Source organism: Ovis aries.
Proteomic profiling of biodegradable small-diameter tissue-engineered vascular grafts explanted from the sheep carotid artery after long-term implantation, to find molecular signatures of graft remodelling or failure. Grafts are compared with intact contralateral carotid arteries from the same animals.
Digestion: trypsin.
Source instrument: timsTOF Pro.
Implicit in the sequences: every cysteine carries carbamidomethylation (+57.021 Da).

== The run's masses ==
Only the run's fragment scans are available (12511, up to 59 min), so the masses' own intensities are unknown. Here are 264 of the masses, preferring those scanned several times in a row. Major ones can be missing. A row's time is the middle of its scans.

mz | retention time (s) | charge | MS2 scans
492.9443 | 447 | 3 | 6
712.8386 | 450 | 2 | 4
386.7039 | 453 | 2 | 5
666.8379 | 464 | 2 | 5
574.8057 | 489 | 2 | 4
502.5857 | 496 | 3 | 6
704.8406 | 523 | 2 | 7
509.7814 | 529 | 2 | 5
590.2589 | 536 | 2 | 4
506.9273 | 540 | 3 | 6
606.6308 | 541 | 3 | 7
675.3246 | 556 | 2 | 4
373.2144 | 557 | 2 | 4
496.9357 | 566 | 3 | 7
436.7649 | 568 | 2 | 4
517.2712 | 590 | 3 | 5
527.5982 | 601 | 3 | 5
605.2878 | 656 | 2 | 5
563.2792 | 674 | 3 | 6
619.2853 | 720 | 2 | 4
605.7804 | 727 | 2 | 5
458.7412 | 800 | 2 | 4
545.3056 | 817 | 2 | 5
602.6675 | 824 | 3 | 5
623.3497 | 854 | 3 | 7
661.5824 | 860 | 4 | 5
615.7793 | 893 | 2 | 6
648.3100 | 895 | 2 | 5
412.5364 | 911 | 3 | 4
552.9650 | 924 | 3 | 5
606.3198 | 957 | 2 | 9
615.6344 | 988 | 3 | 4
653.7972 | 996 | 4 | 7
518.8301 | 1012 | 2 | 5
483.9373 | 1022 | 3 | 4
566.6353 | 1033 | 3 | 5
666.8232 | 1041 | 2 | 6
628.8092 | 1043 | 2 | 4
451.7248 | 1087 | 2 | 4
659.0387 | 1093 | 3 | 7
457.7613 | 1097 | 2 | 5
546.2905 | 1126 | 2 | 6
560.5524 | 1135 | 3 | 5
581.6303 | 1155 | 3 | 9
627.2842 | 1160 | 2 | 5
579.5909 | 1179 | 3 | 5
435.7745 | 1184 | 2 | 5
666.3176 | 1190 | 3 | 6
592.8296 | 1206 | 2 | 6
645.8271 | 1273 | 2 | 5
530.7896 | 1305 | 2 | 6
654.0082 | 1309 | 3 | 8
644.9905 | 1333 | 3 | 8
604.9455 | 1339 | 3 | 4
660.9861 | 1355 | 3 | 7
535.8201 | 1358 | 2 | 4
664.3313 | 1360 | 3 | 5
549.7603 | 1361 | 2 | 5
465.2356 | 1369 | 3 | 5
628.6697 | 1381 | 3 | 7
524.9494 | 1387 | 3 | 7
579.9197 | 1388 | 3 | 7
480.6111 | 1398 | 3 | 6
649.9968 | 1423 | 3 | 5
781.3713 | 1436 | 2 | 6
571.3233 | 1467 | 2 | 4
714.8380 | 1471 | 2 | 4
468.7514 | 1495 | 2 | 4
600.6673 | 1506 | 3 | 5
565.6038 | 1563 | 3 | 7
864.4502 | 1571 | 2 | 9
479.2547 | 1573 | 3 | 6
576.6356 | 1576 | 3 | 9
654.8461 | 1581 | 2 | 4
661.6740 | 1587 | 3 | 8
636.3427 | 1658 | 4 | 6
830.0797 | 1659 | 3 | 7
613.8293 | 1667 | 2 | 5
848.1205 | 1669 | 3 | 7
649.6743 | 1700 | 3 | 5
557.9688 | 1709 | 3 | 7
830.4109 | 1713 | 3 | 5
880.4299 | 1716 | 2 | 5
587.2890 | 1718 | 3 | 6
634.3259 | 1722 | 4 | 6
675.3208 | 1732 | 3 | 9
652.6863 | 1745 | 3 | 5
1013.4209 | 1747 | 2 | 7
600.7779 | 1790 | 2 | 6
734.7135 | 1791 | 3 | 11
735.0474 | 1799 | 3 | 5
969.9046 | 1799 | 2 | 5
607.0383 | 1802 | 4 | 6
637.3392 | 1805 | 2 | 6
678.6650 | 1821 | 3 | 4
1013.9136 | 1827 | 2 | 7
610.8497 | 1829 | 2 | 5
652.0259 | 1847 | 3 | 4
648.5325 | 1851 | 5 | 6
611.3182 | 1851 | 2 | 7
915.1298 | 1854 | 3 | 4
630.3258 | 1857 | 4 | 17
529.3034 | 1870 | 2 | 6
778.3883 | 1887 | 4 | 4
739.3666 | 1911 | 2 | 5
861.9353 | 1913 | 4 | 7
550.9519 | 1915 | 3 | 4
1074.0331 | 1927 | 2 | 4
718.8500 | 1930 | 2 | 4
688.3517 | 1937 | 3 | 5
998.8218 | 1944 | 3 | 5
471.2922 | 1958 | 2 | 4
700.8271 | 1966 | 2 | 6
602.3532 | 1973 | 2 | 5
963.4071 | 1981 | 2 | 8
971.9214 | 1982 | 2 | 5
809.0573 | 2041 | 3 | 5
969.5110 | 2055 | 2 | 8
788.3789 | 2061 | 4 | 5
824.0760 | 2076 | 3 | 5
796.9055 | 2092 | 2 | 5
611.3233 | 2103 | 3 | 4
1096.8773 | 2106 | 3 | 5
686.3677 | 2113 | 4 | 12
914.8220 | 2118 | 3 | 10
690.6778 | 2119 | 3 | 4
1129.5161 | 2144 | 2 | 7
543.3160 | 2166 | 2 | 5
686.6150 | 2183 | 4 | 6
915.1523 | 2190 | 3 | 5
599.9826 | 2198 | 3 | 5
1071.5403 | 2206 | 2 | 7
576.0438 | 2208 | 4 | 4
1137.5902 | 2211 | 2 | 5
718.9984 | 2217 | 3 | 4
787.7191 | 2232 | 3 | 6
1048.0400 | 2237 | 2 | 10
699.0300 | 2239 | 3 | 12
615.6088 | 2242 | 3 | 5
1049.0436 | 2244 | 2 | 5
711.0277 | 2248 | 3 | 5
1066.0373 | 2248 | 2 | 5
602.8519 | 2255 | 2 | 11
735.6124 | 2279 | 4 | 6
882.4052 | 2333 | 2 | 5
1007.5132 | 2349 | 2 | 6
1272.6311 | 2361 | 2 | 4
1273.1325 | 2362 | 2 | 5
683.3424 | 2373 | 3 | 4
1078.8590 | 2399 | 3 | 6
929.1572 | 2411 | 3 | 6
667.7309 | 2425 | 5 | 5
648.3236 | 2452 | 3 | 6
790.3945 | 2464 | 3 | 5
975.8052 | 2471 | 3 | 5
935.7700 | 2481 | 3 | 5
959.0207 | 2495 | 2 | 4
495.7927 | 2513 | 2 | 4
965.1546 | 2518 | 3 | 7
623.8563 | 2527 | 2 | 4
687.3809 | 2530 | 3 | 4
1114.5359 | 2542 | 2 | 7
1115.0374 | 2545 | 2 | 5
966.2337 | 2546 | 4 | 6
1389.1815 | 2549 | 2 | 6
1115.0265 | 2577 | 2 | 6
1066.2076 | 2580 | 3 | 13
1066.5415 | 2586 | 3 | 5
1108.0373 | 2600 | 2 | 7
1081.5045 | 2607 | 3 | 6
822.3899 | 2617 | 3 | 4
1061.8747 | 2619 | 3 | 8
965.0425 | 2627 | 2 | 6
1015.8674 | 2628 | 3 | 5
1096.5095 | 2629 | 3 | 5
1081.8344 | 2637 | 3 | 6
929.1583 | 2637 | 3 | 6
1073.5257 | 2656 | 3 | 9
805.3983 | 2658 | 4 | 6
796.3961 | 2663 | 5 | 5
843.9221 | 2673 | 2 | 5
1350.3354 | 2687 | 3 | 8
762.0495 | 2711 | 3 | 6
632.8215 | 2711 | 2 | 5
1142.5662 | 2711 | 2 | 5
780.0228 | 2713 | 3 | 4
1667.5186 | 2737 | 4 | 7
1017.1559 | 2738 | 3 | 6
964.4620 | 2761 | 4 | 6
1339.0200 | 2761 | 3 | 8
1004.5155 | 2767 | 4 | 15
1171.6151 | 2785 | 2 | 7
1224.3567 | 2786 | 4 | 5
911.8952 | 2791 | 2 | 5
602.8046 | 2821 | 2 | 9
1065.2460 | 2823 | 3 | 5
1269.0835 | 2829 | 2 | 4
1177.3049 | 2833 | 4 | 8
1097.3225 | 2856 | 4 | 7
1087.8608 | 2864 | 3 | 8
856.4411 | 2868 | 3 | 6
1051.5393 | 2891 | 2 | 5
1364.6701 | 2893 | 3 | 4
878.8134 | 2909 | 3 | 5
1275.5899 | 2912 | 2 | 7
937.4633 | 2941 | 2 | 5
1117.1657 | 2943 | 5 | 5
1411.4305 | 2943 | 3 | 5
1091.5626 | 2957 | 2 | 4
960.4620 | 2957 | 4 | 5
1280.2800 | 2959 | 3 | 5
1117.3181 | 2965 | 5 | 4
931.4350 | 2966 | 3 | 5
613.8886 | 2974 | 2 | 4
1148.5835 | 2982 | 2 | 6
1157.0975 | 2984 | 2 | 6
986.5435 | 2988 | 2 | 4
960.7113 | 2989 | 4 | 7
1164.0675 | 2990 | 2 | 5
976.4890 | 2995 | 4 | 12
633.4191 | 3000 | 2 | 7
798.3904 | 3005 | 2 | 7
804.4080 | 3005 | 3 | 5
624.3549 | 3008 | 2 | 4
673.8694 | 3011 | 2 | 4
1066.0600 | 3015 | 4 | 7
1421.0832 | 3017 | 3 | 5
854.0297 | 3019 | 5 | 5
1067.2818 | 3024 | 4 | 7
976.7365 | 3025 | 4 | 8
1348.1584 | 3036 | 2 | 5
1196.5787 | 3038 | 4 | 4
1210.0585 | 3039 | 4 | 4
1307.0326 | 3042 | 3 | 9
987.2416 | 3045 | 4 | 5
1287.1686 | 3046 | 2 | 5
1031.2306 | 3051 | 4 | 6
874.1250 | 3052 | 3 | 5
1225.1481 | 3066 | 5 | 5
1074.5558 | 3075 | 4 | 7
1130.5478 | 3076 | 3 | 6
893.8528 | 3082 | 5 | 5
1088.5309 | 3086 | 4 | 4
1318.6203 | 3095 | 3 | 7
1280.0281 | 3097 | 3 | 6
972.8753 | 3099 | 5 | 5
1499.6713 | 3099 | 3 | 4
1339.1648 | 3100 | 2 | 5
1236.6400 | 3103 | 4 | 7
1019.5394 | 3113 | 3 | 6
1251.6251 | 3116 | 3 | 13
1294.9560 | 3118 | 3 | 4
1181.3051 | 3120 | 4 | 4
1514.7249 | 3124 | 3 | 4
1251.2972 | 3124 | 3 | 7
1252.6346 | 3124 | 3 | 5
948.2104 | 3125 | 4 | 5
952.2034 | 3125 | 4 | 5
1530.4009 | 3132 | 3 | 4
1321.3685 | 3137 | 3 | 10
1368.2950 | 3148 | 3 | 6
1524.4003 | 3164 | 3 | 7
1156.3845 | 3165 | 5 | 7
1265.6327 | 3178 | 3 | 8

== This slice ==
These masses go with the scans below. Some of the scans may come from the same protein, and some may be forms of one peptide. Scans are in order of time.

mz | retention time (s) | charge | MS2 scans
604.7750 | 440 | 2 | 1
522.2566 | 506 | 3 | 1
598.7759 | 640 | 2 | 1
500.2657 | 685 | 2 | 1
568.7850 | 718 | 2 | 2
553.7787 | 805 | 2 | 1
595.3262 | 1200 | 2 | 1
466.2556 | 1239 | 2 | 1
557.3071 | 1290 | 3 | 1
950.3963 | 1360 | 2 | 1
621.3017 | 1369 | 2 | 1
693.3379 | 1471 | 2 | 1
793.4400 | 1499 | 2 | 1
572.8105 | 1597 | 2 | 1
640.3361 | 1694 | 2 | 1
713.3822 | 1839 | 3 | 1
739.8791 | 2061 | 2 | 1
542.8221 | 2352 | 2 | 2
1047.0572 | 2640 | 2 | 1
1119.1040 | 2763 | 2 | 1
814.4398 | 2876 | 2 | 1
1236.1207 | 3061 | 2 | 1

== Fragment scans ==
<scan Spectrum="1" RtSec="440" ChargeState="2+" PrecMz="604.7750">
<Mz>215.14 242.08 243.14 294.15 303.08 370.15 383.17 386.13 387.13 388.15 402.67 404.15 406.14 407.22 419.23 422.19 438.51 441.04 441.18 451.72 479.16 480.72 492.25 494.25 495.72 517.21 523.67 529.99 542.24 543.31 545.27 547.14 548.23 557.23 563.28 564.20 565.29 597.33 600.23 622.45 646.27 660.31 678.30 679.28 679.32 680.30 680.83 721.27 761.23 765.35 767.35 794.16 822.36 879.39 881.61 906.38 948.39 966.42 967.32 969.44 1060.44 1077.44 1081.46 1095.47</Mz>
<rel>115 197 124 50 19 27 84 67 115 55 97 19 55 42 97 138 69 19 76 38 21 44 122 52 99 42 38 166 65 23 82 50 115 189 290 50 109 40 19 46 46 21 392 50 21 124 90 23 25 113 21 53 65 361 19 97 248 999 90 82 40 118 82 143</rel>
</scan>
Putative peptide: LESGGSDASTER
Probability correct: 99%
From: Protein phosphatase 1 regulatory subunit 12B (PPP1R12B, A0AC11EK05)
Annotation:
492.25: y4
563.28: y5
678.30: y6
765.35: y7
383.17: y7++
822.36: y8
879.39: y9
966.42: y10
1095.47: y11
548.23: y11++
243.14: b2
646.27: b7
545.27: y5-H2O
660.31: y6-H2O
402.67: y8-H2O++
948.39: y10-H2O
1077.44: y11-H2O
215.14: a2

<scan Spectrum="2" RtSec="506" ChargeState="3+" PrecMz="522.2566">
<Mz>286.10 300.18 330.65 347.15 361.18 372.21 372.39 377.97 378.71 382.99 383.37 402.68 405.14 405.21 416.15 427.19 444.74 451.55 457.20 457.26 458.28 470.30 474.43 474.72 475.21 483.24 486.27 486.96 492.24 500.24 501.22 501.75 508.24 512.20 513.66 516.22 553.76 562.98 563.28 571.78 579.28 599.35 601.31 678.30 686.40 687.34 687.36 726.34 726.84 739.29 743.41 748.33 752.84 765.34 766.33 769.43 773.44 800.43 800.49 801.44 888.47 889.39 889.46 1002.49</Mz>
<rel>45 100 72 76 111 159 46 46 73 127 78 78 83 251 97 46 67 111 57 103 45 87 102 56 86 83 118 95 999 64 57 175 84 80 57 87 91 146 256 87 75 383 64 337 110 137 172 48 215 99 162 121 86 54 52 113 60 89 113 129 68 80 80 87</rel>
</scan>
Against scan 1, this peptide measures about 356.21 Da heavier. Recurring here: scan 1's y4, y5, y6 and y7. Shifted by that mass, divided by the ion's charge: that scan's b2 to 599.35 (b5 here), b7 to 1002.49 (b10 here), y11++ to 726.34 (y14++ here).
Putative peptide: LSRLESGGSDASTER
Probability correct: 99%
From: Protein phosphatase 1 regulatory subunit 12B (PPP1R12B, A0AC11EK05)
Annotation:
405.21: y3
492.24: y4
563.28: y5
678.30: y6
765.34: y7
726.34: y14++
470.30: b4
599.35: b5
300.18: b5++
743.41: b7
372.21: b7++
800.43: b8
1002.49: b10
501.75: b10++
475.21: y4-NH3
330.65: y6-H2O++
402.68: y8-H2O++
571.78: b12-H2O++
486.27: int SRLE

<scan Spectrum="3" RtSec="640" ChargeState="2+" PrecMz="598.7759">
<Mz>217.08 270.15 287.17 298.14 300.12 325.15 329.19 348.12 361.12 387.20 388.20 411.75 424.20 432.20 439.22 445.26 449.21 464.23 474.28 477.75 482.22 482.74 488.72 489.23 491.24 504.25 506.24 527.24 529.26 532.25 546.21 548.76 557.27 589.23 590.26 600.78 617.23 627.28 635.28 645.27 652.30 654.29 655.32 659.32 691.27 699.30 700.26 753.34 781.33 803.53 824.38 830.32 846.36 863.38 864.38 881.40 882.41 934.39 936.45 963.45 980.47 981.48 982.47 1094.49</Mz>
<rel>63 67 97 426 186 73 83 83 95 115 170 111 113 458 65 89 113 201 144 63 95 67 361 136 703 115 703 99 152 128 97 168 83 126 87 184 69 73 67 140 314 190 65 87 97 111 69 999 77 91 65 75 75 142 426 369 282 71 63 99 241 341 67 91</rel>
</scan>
Putative peptide: DTVQTGMDTTK
Probability correct: 99%
From: Perilipin-4 (JEQ12_016458, A0A836AG26)
Annotation:
464.23: y4
298.14: y5++
652.30: y6
753.34: y7
881.40: y8
980.47: y9
217.08: b2
863.38: y8-H2O
864.38: y8-NH3
432.20: y8-H2O++
963.45: y9-NH3
482.22: y9-NH3++
532.25: y10-H2O++
527.24: b5-H2O
590.26: precursor-NH3++
348.12: int MDT

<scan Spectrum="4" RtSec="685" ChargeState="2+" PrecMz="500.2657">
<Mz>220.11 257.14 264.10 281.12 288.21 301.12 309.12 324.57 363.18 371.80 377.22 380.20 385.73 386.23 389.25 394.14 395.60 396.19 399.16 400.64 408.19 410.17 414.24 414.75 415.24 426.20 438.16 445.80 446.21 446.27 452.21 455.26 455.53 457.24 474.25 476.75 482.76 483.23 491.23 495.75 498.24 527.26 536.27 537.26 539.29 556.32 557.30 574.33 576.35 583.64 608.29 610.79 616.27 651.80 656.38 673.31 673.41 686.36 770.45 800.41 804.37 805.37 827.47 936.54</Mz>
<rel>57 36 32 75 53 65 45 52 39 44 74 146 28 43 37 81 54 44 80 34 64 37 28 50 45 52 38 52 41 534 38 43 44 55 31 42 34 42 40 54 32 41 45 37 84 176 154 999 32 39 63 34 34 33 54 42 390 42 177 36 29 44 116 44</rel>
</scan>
Putative peptide: GDGPVQGTIR
Probability correct: 99%
From: Superoxide dismutase [Cu-Zn] (SOD1, P09670)
Annotation:
389.25: y3
446.27: y4
574.33: y5
673.41: y6
770.45: y7
385.73: y7++
827.47: y8
414.24: y8++
426.20: b5
556.32: y5-H2O
557.30: y5-NH3
656.38: y6-NH3
377.22: y7-NH3++
309.12: b4-H2O
408.19: b5-H2O

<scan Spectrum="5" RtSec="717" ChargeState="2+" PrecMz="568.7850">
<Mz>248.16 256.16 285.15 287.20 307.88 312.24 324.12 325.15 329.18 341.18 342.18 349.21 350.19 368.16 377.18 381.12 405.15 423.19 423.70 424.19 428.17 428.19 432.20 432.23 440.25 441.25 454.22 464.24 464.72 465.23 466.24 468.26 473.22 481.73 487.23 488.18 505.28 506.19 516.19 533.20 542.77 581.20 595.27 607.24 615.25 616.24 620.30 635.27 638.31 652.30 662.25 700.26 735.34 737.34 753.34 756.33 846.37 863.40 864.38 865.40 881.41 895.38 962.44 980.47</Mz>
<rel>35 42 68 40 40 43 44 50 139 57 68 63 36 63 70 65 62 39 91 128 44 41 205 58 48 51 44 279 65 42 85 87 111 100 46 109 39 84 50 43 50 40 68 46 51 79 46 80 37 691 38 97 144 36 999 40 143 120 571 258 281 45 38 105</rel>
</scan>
Putative peptide: GVVQTGMDTTK
Probability correct: 99%
From: Perilipin-4 (JEQ12_016458, A0A836AG26)
Annotation:
248.16: y2
349.21: y3
464.24: y4
595.27: y5
652.30: y6
753.34: y7
377.18: y7++
881.41: y8
980.47: y9
256.16: b3
635.27: y6-NH3
735.34: y7-H2O
368.16: y7-H2O++
863.40: y8-H2O
864.38: y8-NH3
432.20: y8-H2O++
962.44: y9-H2O
481.73: y9-H2O++
329.18: int VQT
405.15: int TGMD

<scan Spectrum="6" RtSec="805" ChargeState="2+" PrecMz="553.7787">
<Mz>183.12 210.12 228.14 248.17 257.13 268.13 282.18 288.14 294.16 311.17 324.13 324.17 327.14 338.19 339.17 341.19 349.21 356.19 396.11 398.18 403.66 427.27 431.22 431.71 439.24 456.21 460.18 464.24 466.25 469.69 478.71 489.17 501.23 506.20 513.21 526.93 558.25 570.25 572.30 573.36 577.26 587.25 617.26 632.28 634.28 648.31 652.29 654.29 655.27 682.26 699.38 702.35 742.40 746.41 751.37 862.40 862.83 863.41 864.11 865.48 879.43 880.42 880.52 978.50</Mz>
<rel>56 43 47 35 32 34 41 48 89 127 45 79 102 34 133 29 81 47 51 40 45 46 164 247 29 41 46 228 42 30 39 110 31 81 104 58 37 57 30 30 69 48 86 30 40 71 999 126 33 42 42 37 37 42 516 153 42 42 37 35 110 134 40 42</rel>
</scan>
Putative peptide: GAVQVGMDTTK
Probability correct: 99%
From: Perilipin-4 (JEQ12_016458, A0A836AG26)
Annotation:
248.17: y2
349.21: y3
464.24: y4
652.29: y6
751.37: y7
879.43: y8
978.50: y9
228.14: b3
356.19: b4
577.26: y5-H2O
634.28: y6-H2O
862.40: y8-NH3
431.22: y8-H2O++
210.12: b3-H2O
338.19: b4-H2O
339.17: b4-NH3
288.14: int VGM

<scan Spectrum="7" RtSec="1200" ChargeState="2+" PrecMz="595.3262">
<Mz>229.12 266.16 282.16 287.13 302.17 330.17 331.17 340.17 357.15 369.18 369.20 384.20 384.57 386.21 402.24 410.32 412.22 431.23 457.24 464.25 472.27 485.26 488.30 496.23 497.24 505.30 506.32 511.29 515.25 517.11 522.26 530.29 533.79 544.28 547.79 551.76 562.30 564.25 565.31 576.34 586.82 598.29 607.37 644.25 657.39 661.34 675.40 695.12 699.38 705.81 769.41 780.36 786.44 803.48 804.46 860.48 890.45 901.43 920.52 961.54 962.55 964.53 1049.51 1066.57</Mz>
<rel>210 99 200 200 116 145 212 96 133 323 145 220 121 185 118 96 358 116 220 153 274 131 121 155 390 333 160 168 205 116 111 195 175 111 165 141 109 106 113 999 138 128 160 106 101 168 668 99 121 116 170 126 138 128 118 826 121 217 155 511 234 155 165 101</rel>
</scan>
Putative peptide: DLTGQVATSAVK
Probability correct: 90%
From: Microtubule associated protein 1B (MAP1B, A0AC11CHJ8)
Annotation:
505.30: y5
576.34: y6
675.40: y7
860.48: y9
961.54: y10
229.12: b2
330.17: b3
515.25: b5
657.39: y7-H2O
786.44: y8-NH3
472.27: y10-H2O++
369.18: b4-H2O
497.24: b5-H2O
302.17: a3
586.82: precursor-NH3++
287.13: int TGQ
331.17: int ATSA

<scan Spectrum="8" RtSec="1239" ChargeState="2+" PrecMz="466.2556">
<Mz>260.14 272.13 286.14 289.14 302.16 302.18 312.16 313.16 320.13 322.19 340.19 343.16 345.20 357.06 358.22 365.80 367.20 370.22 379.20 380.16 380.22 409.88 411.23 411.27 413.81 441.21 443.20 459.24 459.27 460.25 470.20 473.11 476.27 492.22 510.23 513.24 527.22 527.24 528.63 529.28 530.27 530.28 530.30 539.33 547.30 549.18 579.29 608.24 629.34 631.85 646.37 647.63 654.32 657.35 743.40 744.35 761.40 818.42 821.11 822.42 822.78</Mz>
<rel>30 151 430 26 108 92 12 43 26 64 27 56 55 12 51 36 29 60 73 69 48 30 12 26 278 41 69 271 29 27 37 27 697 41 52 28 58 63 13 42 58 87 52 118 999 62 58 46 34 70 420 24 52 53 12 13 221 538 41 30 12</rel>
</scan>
Putative peptide: LGDVAPGFR
Probability correct: 99%
From: Perilipin-4 (JEQ12_016458, A0A836AG26)
Annotation:
322.19: y2
379.20: y3
476.27: y4
547.30: y5
646.37: y6
761.40: y7
818.42: y8
286.14: b3
459.24: y4-NH3
530.27: y5-NH3
629.34: y6-NH3
367.20: b4-H2O
272.13: int GDV
343.16: int GDVA

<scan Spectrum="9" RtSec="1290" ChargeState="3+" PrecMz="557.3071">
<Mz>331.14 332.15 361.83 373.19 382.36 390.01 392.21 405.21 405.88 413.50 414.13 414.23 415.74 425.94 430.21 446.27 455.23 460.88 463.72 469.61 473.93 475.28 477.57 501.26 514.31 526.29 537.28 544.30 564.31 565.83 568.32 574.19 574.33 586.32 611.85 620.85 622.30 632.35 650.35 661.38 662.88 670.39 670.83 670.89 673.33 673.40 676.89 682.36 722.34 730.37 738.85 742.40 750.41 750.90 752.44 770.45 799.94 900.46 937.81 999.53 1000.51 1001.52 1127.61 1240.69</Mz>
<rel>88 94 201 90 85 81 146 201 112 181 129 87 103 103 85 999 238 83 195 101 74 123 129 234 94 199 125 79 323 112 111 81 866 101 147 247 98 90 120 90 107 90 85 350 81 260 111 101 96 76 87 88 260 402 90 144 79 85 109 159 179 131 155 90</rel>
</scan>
Compared with scan 4, this peptide measures about 670.38 Da heavier. The peaks in common include scan 4's y4, y5, y6 and y7.
Putative peptide: AVCVLKGDGPVQGTIR
Probability correct: 99%
From: Superoxide dismutase [Cu-Zn] (SOD1, P09670)
Annotation:
446.27: y4
574.33: y5
673.40: y6
770.45: y7
999.53: y10
1127.61: y11
564.31: y11++
1240.69: y12
620.85: y12++
670.39: y13++
750.41: y14++
799.94: y15++
331.14: b3
430.21: b4
900.46: b9
752.44: y7-H2O
611.85: y12-H2O++
661.38: y13-H2O++
373.19: int CVL

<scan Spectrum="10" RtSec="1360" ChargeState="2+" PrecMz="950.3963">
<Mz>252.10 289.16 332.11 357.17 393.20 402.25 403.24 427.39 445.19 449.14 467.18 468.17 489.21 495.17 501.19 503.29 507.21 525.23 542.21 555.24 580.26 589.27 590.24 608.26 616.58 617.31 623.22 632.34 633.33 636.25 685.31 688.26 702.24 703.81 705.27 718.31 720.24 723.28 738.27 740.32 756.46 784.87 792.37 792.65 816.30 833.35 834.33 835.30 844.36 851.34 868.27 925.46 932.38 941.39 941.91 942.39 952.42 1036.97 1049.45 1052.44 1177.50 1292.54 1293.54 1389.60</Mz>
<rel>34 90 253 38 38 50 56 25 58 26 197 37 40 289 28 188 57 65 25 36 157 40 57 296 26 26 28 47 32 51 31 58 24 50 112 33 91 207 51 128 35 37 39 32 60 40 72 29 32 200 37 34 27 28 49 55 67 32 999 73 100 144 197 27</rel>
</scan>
Putative peptide: TDDYLDQPCCETINR
Probability correct: 99%
From: Rab GDP dissociation inhibitor (JEQ12_004295, A0A6P9FQJ0)
Annotation:
289.16: y2
402.25: y3
503.29: y4
632.34: y5
792.37: y6
952.42: y7
1049.45: y8
525.23: y8++
1177.50: y9
1292.54: y10
332.11: b3
495.17: b4
608.26: b5
723.28: b6
851.34: b7
580.26: y9-H2O++
833.35: y13-H2O++
590.24: b5-H2O
705.27: b6-H2O
834.33: b7-NH3
467.18: a4
941.39: precursor-H2O++
507.21: int DDYL
1293.54: y10 isotope

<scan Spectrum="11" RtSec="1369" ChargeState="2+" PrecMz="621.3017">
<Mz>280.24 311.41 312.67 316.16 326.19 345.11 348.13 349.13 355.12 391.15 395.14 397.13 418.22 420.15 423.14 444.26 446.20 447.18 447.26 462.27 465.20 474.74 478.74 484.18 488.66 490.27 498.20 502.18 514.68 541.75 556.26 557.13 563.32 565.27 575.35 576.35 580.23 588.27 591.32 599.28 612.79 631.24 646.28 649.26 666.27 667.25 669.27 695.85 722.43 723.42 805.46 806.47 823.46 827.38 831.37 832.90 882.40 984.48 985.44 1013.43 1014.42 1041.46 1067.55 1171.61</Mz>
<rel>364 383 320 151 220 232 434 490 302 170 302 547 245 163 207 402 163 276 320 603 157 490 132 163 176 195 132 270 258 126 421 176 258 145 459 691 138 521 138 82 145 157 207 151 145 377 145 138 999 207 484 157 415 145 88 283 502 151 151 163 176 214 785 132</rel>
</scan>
Putative peptide: SSDETFITVSR
Probability correct: 99%
From: Epoxide hydrolase 2 (EPHX2, A0AC11DPP0)
Annotation:
462.27: y4
575.35: y5
722.43: y6
823.46: y7
1067.55: y9
667.25: b6
444.26: y4-H2O
805.46: y7-H2O
502.18: b5-H2O
649.26: b6-H2O
612.79: precursor-NH3++

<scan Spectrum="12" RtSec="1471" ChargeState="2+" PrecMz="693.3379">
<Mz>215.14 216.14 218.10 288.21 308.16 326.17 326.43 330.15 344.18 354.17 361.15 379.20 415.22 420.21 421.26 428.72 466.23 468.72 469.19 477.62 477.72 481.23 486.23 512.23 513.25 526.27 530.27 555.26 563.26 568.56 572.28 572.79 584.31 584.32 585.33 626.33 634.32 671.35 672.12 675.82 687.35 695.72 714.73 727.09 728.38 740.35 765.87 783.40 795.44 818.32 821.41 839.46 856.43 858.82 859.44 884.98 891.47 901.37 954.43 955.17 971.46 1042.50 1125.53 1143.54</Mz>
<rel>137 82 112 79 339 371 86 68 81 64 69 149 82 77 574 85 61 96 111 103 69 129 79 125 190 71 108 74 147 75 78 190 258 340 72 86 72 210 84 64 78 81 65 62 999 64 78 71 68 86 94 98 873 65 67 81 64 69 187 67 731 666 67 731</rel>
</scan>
Putative peptide: EITADQGSYFVR
Probability correct: 99%
From: Perilipin-4 (JEQ12_016458, A0A836AG26)
Annotation:
421.26: y3
584.32: y4
671.35: y5
728.38: y6
856.43: y7
428.72: y7++
971.46: y8
486.23: y8++
1042.50: y9
1143.54: y10
572.28: y10++
344.18: b3
415.22: b4
954.43: y8-NH3
477.72: y8-NH3++
1125.53: y10-H2O
563.26: y10-H2O++
326.17: b3-H2O
512.23: b5-H2O
215.14: a2

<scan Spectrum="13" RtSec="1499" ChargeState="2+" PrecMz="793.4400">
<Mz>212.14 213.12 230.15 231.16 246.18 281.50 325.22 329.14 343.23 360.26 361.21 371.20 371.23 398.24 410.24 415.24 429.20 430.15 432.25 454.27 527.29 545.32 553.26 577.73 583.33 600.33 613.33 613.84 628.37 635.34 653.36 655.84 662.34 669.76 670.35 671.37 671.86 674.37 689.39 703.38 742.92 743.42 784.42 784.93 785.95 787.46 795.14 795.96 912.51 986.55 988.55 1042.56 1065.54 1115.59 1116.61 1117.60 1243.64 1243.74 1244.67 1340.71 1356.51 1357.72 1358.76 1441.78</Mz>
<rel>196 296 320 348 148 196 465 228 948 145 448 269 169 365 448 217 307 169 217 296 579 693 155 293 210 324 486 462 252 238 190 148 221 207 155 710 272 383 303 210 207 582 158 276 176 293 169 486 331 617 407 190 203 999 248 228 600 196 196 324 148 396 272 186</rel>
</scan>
Putative peptide: TKLQEAQLELADVK
Probability correct: 99%
From: Protein phosphatase 1 regulatory subunit 12B (PPP1R12B, A0AC11EK05)
Annotation:
246.18: y2
361.21: y3
432.25: y4
545.32: y5
674.37: y6
787.46: y7
986.55: y9
1115.59: y10
1243.64: y11
742.92: y13++
230.15: b2
343.23: b3
600.33: b5
671.37: b6
912.51: b8
1340.71: b12
613.33: y11-H2O++
670.35: y12-NH3++
213.12: b2-NH3
325.22: b3-H2O
454.27: b4-NH3
653.36: b6-H2O
662.34: b12-NH3++
784.93: precursor-NH3++
329.14: int QEA
429.20: int ELAD

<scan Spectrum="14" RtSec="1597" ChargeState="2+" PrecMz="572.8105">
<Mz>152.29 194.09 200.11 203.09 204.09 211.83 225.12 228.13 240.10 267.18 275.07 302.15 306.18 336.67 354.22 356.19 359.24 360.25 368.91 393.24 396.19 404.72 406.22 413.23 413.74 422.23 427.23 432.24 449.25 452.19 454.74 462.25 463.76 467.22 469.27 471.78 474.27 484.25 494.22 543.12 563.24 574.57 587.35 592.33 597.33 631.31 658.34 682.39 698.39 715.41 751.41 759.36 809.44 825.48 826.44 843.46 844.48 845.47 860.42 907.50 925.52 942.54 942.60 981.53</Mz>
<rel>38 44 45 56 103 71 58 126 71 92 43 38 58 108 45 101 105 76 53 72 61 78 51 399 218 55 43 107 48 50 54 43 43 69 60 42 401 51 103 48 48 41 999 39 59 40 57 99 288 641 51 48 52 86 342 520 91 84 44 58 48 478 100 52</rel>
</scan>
Putative peptide: AMVQQLDALR
Probability correct: 99%
From: Apolipoprotein A4 (APOA4, A0AC11CKK6)
Annotation:
359.24: y3
474.27: y4
587.35: y5
715.41: y6
843.46: y7
422.23: y7++
942.54: y8
471.78: y8++
203.09: b2
302.15: b3
698.39: y6-NH3
826.44: y7-NH3
413.23: y7-H2O++
925.52: y8-NH3
228.13: int VQ
356.19: int VQQ
469.27: int VQQL

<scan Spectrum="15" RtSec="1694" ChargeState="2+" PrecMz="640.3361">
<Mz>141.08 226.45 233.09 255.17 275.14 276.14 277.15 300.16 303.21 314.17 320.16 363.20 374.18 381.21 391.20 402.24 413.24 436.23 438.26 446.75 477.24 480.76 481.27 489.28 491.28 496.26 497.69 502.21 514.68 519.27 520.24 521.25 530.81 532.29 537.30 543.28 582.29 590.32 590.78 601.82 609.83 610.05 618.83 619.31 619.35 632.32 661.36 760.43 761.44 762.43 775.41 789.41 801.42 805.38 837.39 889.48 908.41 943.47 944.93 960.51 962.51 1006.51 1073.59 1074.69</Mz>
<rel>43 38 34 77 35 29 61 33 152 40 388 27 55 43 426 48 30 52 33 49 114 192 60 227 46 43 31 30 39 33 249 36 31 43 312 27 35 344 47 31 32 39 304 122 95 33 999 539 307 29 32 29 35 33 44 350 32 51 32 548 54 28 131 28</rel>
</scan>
Putative peptide: unidentified

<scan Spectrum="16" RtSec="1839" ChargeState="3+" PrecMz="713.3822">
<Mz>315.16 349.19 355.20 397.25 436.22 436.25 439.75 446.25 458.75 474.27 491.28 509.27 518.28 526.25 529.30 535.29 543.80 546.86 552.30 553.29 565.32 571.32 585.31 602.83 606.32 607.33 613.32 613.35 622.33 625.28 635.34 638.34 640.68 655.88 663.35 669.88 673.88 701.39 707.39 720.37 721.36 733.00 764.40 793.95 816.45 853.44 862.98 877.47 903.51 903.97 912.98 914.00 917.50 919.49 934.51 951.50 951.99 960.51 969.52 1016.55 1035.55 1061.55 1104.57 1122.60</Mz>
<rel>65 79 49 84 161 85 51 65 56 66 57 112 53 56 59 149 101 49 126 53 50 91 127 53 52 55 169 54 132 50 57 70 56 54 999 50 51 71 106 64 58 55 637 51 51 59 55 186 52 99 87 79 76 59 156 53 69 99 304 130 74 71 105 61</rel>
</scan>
Putative peptide: TVLTGTKDTVSTGLTGAVSMAK
Probability correct: 95%
From: Perilipin-4 (JEQ12_016458, A0A836AG26)
Annotation:
349.19: y3
436.22: y4
535.29: y5
606.32: y6
663.35: y7
764.40: y8
877.47: y9
934.51: y10
1035.55: y11
518.28: y11++
1122.60: y12
912.98: y19++
969.52: y20++
816.45: b8
917.50: b9
1016.55: b10
552.30: b11++
602.83: b12++
458.75: y10-H2O++
509.27: y11-H2O++
1104.57: y12-H2O
553.29: y12-NH3++
853.44: y18-H2O++
903.97: y19-H2O++
960.51: y20-H2O++
397.25: b4-H2O
622.33: b13-H2O++
951.99: b20-H2O++

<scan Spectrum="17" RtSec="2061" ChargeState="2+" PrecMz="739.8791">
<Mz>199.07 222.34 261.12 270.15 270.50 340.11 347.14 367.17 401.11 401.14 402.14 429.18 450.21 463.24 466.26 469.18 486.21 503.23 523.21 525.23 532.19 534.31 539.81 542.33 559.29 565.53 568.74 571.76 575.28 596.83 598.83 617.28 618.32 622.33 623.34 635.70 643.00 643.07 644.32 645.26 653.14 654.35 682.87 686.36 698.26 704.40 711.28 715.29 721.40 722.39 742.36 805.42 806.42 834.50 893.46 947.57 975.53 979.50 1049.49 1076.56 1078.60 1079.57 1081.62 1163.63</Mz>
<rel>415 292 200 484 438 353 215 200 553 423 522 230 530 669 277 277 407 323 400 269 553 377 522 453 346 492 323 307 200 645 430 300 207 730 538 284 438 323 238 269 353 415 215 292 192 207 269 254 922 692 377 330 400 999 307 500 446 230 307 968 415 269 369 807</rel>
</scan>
Putative peptide: DTVSTGLTAAVNMAK
Probability correct: 90%
From: Perilipin-4 (JEQ12_016458, A0A836AG26)
Annotation:
463.24: y4
805.42: y8
975.53: y10
1076.56: y11
1163.63: y12
199.07: b2-H2O
486.21: b5-H2O

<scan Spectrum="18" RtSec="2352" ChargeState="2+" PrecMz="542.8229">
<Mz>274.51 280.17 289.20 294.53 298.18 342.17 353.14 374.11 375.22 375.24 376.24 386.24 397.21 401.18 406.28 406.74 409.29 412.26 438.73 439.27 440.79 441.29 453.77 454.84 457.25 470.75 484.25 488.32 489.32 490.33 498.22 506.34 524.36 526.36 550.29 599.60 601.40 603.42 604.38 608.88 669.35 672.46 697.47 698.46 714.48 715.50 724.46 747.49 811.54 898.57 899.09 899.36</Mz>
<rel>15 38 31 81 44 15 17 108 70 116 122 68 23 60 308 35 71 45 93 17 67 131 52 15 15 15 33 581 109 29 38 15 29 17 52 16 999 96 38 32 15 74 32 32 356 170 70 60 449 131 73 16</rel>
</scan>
Putative peptide: DASPILISLR
Probability correct: 99%
From: Coronin 1B (CORO1B, A0AC11BIX2)
Annotation:
375.24: y3
488.32: y4
601.40: y5
714.48: y6
811.54: y7
406.28: y7++
898.57: y8
484.25: b5
697.47: y6-NH3
440.79: y8-H2O++
353.14: b4-H2O
280.17: int SPI-H2O
298.18: int SPI

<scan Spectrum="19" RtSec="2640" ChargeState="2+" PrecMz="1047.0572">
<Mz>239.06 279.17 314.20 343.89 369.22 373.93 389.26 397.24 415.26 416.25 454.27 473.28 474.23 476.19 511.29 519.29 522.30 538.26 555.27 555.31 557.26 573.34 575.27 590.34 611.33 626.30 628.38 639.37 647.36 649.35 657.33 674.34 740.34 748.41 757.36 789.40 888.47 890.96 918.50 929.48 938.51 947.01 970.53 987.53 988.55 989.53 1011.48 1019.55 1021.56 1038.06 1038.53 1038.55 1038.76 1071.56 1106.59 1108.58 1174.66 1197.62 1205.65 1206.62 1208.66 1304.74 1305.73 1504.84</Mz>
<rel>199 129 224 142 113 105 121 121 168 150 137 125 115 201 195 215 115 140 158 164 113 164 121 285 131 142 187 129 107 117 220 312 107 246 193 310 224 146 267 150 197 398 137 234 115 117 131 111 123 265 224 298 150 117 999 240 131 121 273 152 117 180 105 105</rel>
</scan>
Putative peptide: TVLTGTTDVVSTGLTGAMGIAK
Probability correct: 99%
From: Perilipin-4 (JEQ12_016458, A0A836AG26)
Annotation:
519.29: y5
590.34: y6
647.36: y7
748.41: y8
918.50: y10
1019.55: y11
1106.59: y12
1205.65: y13
1304.74: y14
947.01: y20++
314.20: b3
415.26: b4
789.40: b8
888.47: b9
987.53: b10
938.51: y20-NH3++
397.24: b4-H2O
454.27: b5-H2O
555.31: b6-H2O
1038.06: precursor-H2O++
1038.55: precursor-NH3++

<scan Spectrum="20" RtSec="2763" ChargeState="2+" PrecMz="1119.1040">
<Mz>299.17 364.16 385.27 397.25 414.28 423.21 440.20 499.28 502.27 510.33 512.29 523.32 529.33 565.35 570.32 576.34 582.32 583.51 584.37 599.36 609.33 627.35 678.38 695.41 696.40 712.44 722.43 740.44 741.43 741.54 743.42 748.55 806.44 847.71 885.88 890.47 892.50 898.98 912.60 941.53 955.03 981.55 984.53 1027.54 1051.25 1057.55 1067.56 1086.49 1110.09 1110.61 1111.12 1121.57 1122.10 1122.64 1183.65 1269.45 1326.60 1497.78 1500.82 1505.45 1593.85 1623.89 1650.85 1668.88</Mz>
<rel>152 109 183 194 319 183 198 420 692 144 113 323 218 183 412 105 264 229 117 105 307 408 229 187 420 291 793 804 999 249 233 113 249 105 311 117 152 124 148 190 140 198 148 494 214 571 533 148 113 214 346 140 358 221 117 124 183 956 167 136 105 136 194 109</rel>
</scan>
Putative peptide: LASGLQGLPTELQWQLQQAR
Probability correct: 90%
From: Perilipin-4 (JEQ12_016458, A0A836AG26)
Annotation:
502.27: y4
743.42: y6
1057.55: y8
1497.78: y12
955.03: y16++
570.32: b6
627.35: b7
740.44: b8
1067.56: b11
1593.85: y13-NH3
1650.85: y14-NH3
609.33: b7-H2O
722.43: b8-H2O
1110.09: precursor-H2O++
1110.61: precursor-NH3++
1111.12: precursor-NH3++ isotope

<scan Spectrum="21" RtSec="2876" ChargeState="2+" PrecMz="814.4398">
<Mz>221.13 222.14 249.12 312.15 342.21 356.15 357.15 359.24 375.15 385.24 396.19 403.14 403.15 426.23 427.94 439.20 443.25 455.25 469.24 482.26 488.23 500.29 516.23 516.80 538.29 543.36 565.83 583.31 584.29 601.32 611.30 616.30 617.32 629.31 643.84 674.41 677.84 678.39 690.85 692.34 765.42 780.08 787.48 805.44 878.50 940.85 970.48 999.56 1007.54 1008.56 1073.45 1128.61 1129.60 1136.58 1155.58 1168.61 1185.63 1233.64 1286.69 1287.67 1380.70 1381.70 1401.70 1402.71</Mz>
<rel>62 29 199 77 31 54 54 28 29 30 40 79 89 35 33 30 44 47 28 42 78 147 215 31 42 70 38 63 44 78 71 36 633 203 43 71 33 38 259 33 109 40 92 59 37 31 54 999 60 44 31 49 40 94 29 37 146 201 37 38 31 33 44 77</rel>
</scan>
Putative peptide: LLDTGEPDLMLAALR
Probability correct: 99%
From: Protein unc-45 homolog A (JEQ12_007734, A0A835ZRP2)
Annotation:
359.24: y3
543.36: y5
674.41: y6
787.48: y7
999.56: y9
500.29: y9++
1128.61: y10
1185.63: y11
1286.69: y12
643.84: y12++
1401.70: y13
342.21: b3
443.25: b4
629.31: b6
1168.61: y11-NH3
692.34: y13-H2O++
482.26: b5-H2O
611.30: b6-H2O
601.32: a6
805.44: precursor-H2O++
403.15: int DTGE
Probably co-isolated: TFFPEEISSMVLTK, 2+, precursor 814.91. Ions: b2 249.12, b3 396.19, y6 678.39, y7 765.42, y8 878.50, y9 1007.54, y11 1233.64

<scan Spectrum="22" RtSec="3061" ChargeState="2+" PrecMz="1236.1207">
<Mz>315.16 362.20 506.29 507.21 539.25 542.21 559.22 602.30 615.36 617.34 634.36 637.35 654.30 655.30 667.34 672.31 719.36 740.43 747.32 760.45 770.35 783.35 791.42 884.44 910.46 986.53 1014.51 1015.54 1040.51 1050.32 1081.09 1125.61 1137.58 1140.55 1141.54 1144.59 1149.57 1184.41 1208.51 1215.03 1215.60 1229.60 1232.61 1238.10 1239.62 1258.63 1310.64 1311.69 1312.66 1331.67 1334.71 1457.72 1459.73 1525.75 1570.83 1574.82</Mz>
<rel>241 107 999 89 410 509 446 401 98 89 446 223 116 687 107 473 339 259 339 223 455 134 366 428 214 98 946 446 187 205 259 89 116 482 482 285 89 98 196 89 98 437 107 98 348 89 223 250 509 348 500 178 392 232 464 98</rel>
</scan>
Putative peptide: no peptide assigned

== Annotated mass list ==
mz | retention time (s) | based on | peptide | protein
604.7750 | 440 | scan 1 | LESGGSDASTER | PPP1R12B
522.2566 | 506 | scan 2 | LSRLESGGSDASTER | PPP1R12B
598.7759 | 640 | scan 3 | DTVQTGMDTTK | Perilipin-4 (A0A836AG26)
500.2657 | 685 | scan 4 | GDGPVQGTIR | SOD1
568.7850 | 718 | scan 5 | GVVQTGMDTTK | Perilipin-4 (A0A836AG26)
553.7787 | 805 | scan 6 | GAVQVGMDTTK | Perilipin-4 (A0A836AG26)
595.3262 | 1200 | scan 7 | DLTGQVATSAVK | MAP1B
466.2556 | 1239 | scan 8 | LGDVAPGFR | Perilipin-4 (A0A836AG26)
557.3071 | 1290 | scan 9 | AVCVLKGDGPVQGTIR | SOD1
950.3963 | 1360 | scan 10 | TDDYLDQPCCETINR | Rab GDP dissociation inhibitor (A0A6P9FQJ0)
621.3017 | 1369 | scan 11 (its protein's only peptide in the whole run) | SSDETFITVSR | EPHX2 (rests on one peptide)
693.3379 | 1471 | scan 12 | EITADQGSYFVR | Perilipin-4 (A0A836AG26)
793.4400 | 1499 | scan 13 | TKLQEAQLELADVK | PPP1R12B
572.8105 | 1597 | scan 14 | AMVQQLDALR | APOA4
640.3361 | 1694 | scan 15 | unknown | -
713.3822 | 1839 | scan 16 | TVLTGTKDTVSTGLTGAVSMAK | Perilipin-4 (A0A836AG26)
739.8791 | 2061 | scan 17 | DTVSTGLTAAVNMAK | Perilipin-4 (A0A836AG26)
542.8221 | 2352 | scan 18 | DASPILISLR | CORO1B
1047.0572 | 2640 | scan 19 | TVLTGTTDVVSTGLTGAMGIAK | Perilipin-4 (A0A836AG26)
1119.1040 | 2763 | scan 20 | LASGLQGLPTELQWQLQQAR | Perilipin-4 (A0A836AG26)
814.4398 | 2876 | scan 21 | LLDTGEPDLMLAALR | Protein unc-45 homolog A (A0A835ZRP2)
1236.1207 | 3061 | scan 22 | unknown | -

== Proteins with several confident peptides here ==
- Scans 1, 2 and 13: 3 peptides of Protein phosphatase 1 regulatory subunit 12B (PPP1R12B, A0AC11EK05). These scans cover residues 841-855 and 900-913 of its 983 residues.
- Scans 3, 5, 6, 8, 12, 16, 17, 19 and 20: 9 peptides of Perilipin-4 (JEQ12_016458, A0A836AG26). These scans cover residues 196-217, 229-250, 269-283, 416-426, 482-492, 878-888, 1061-1081 and 1159-1178 of its 1245 residues.
- Scans 4 and 9: 2 peptides of Superoxide dismutase [Cu-Zn] (SOD1, P09670). These scans cover residues 5-20 of its 152 residues.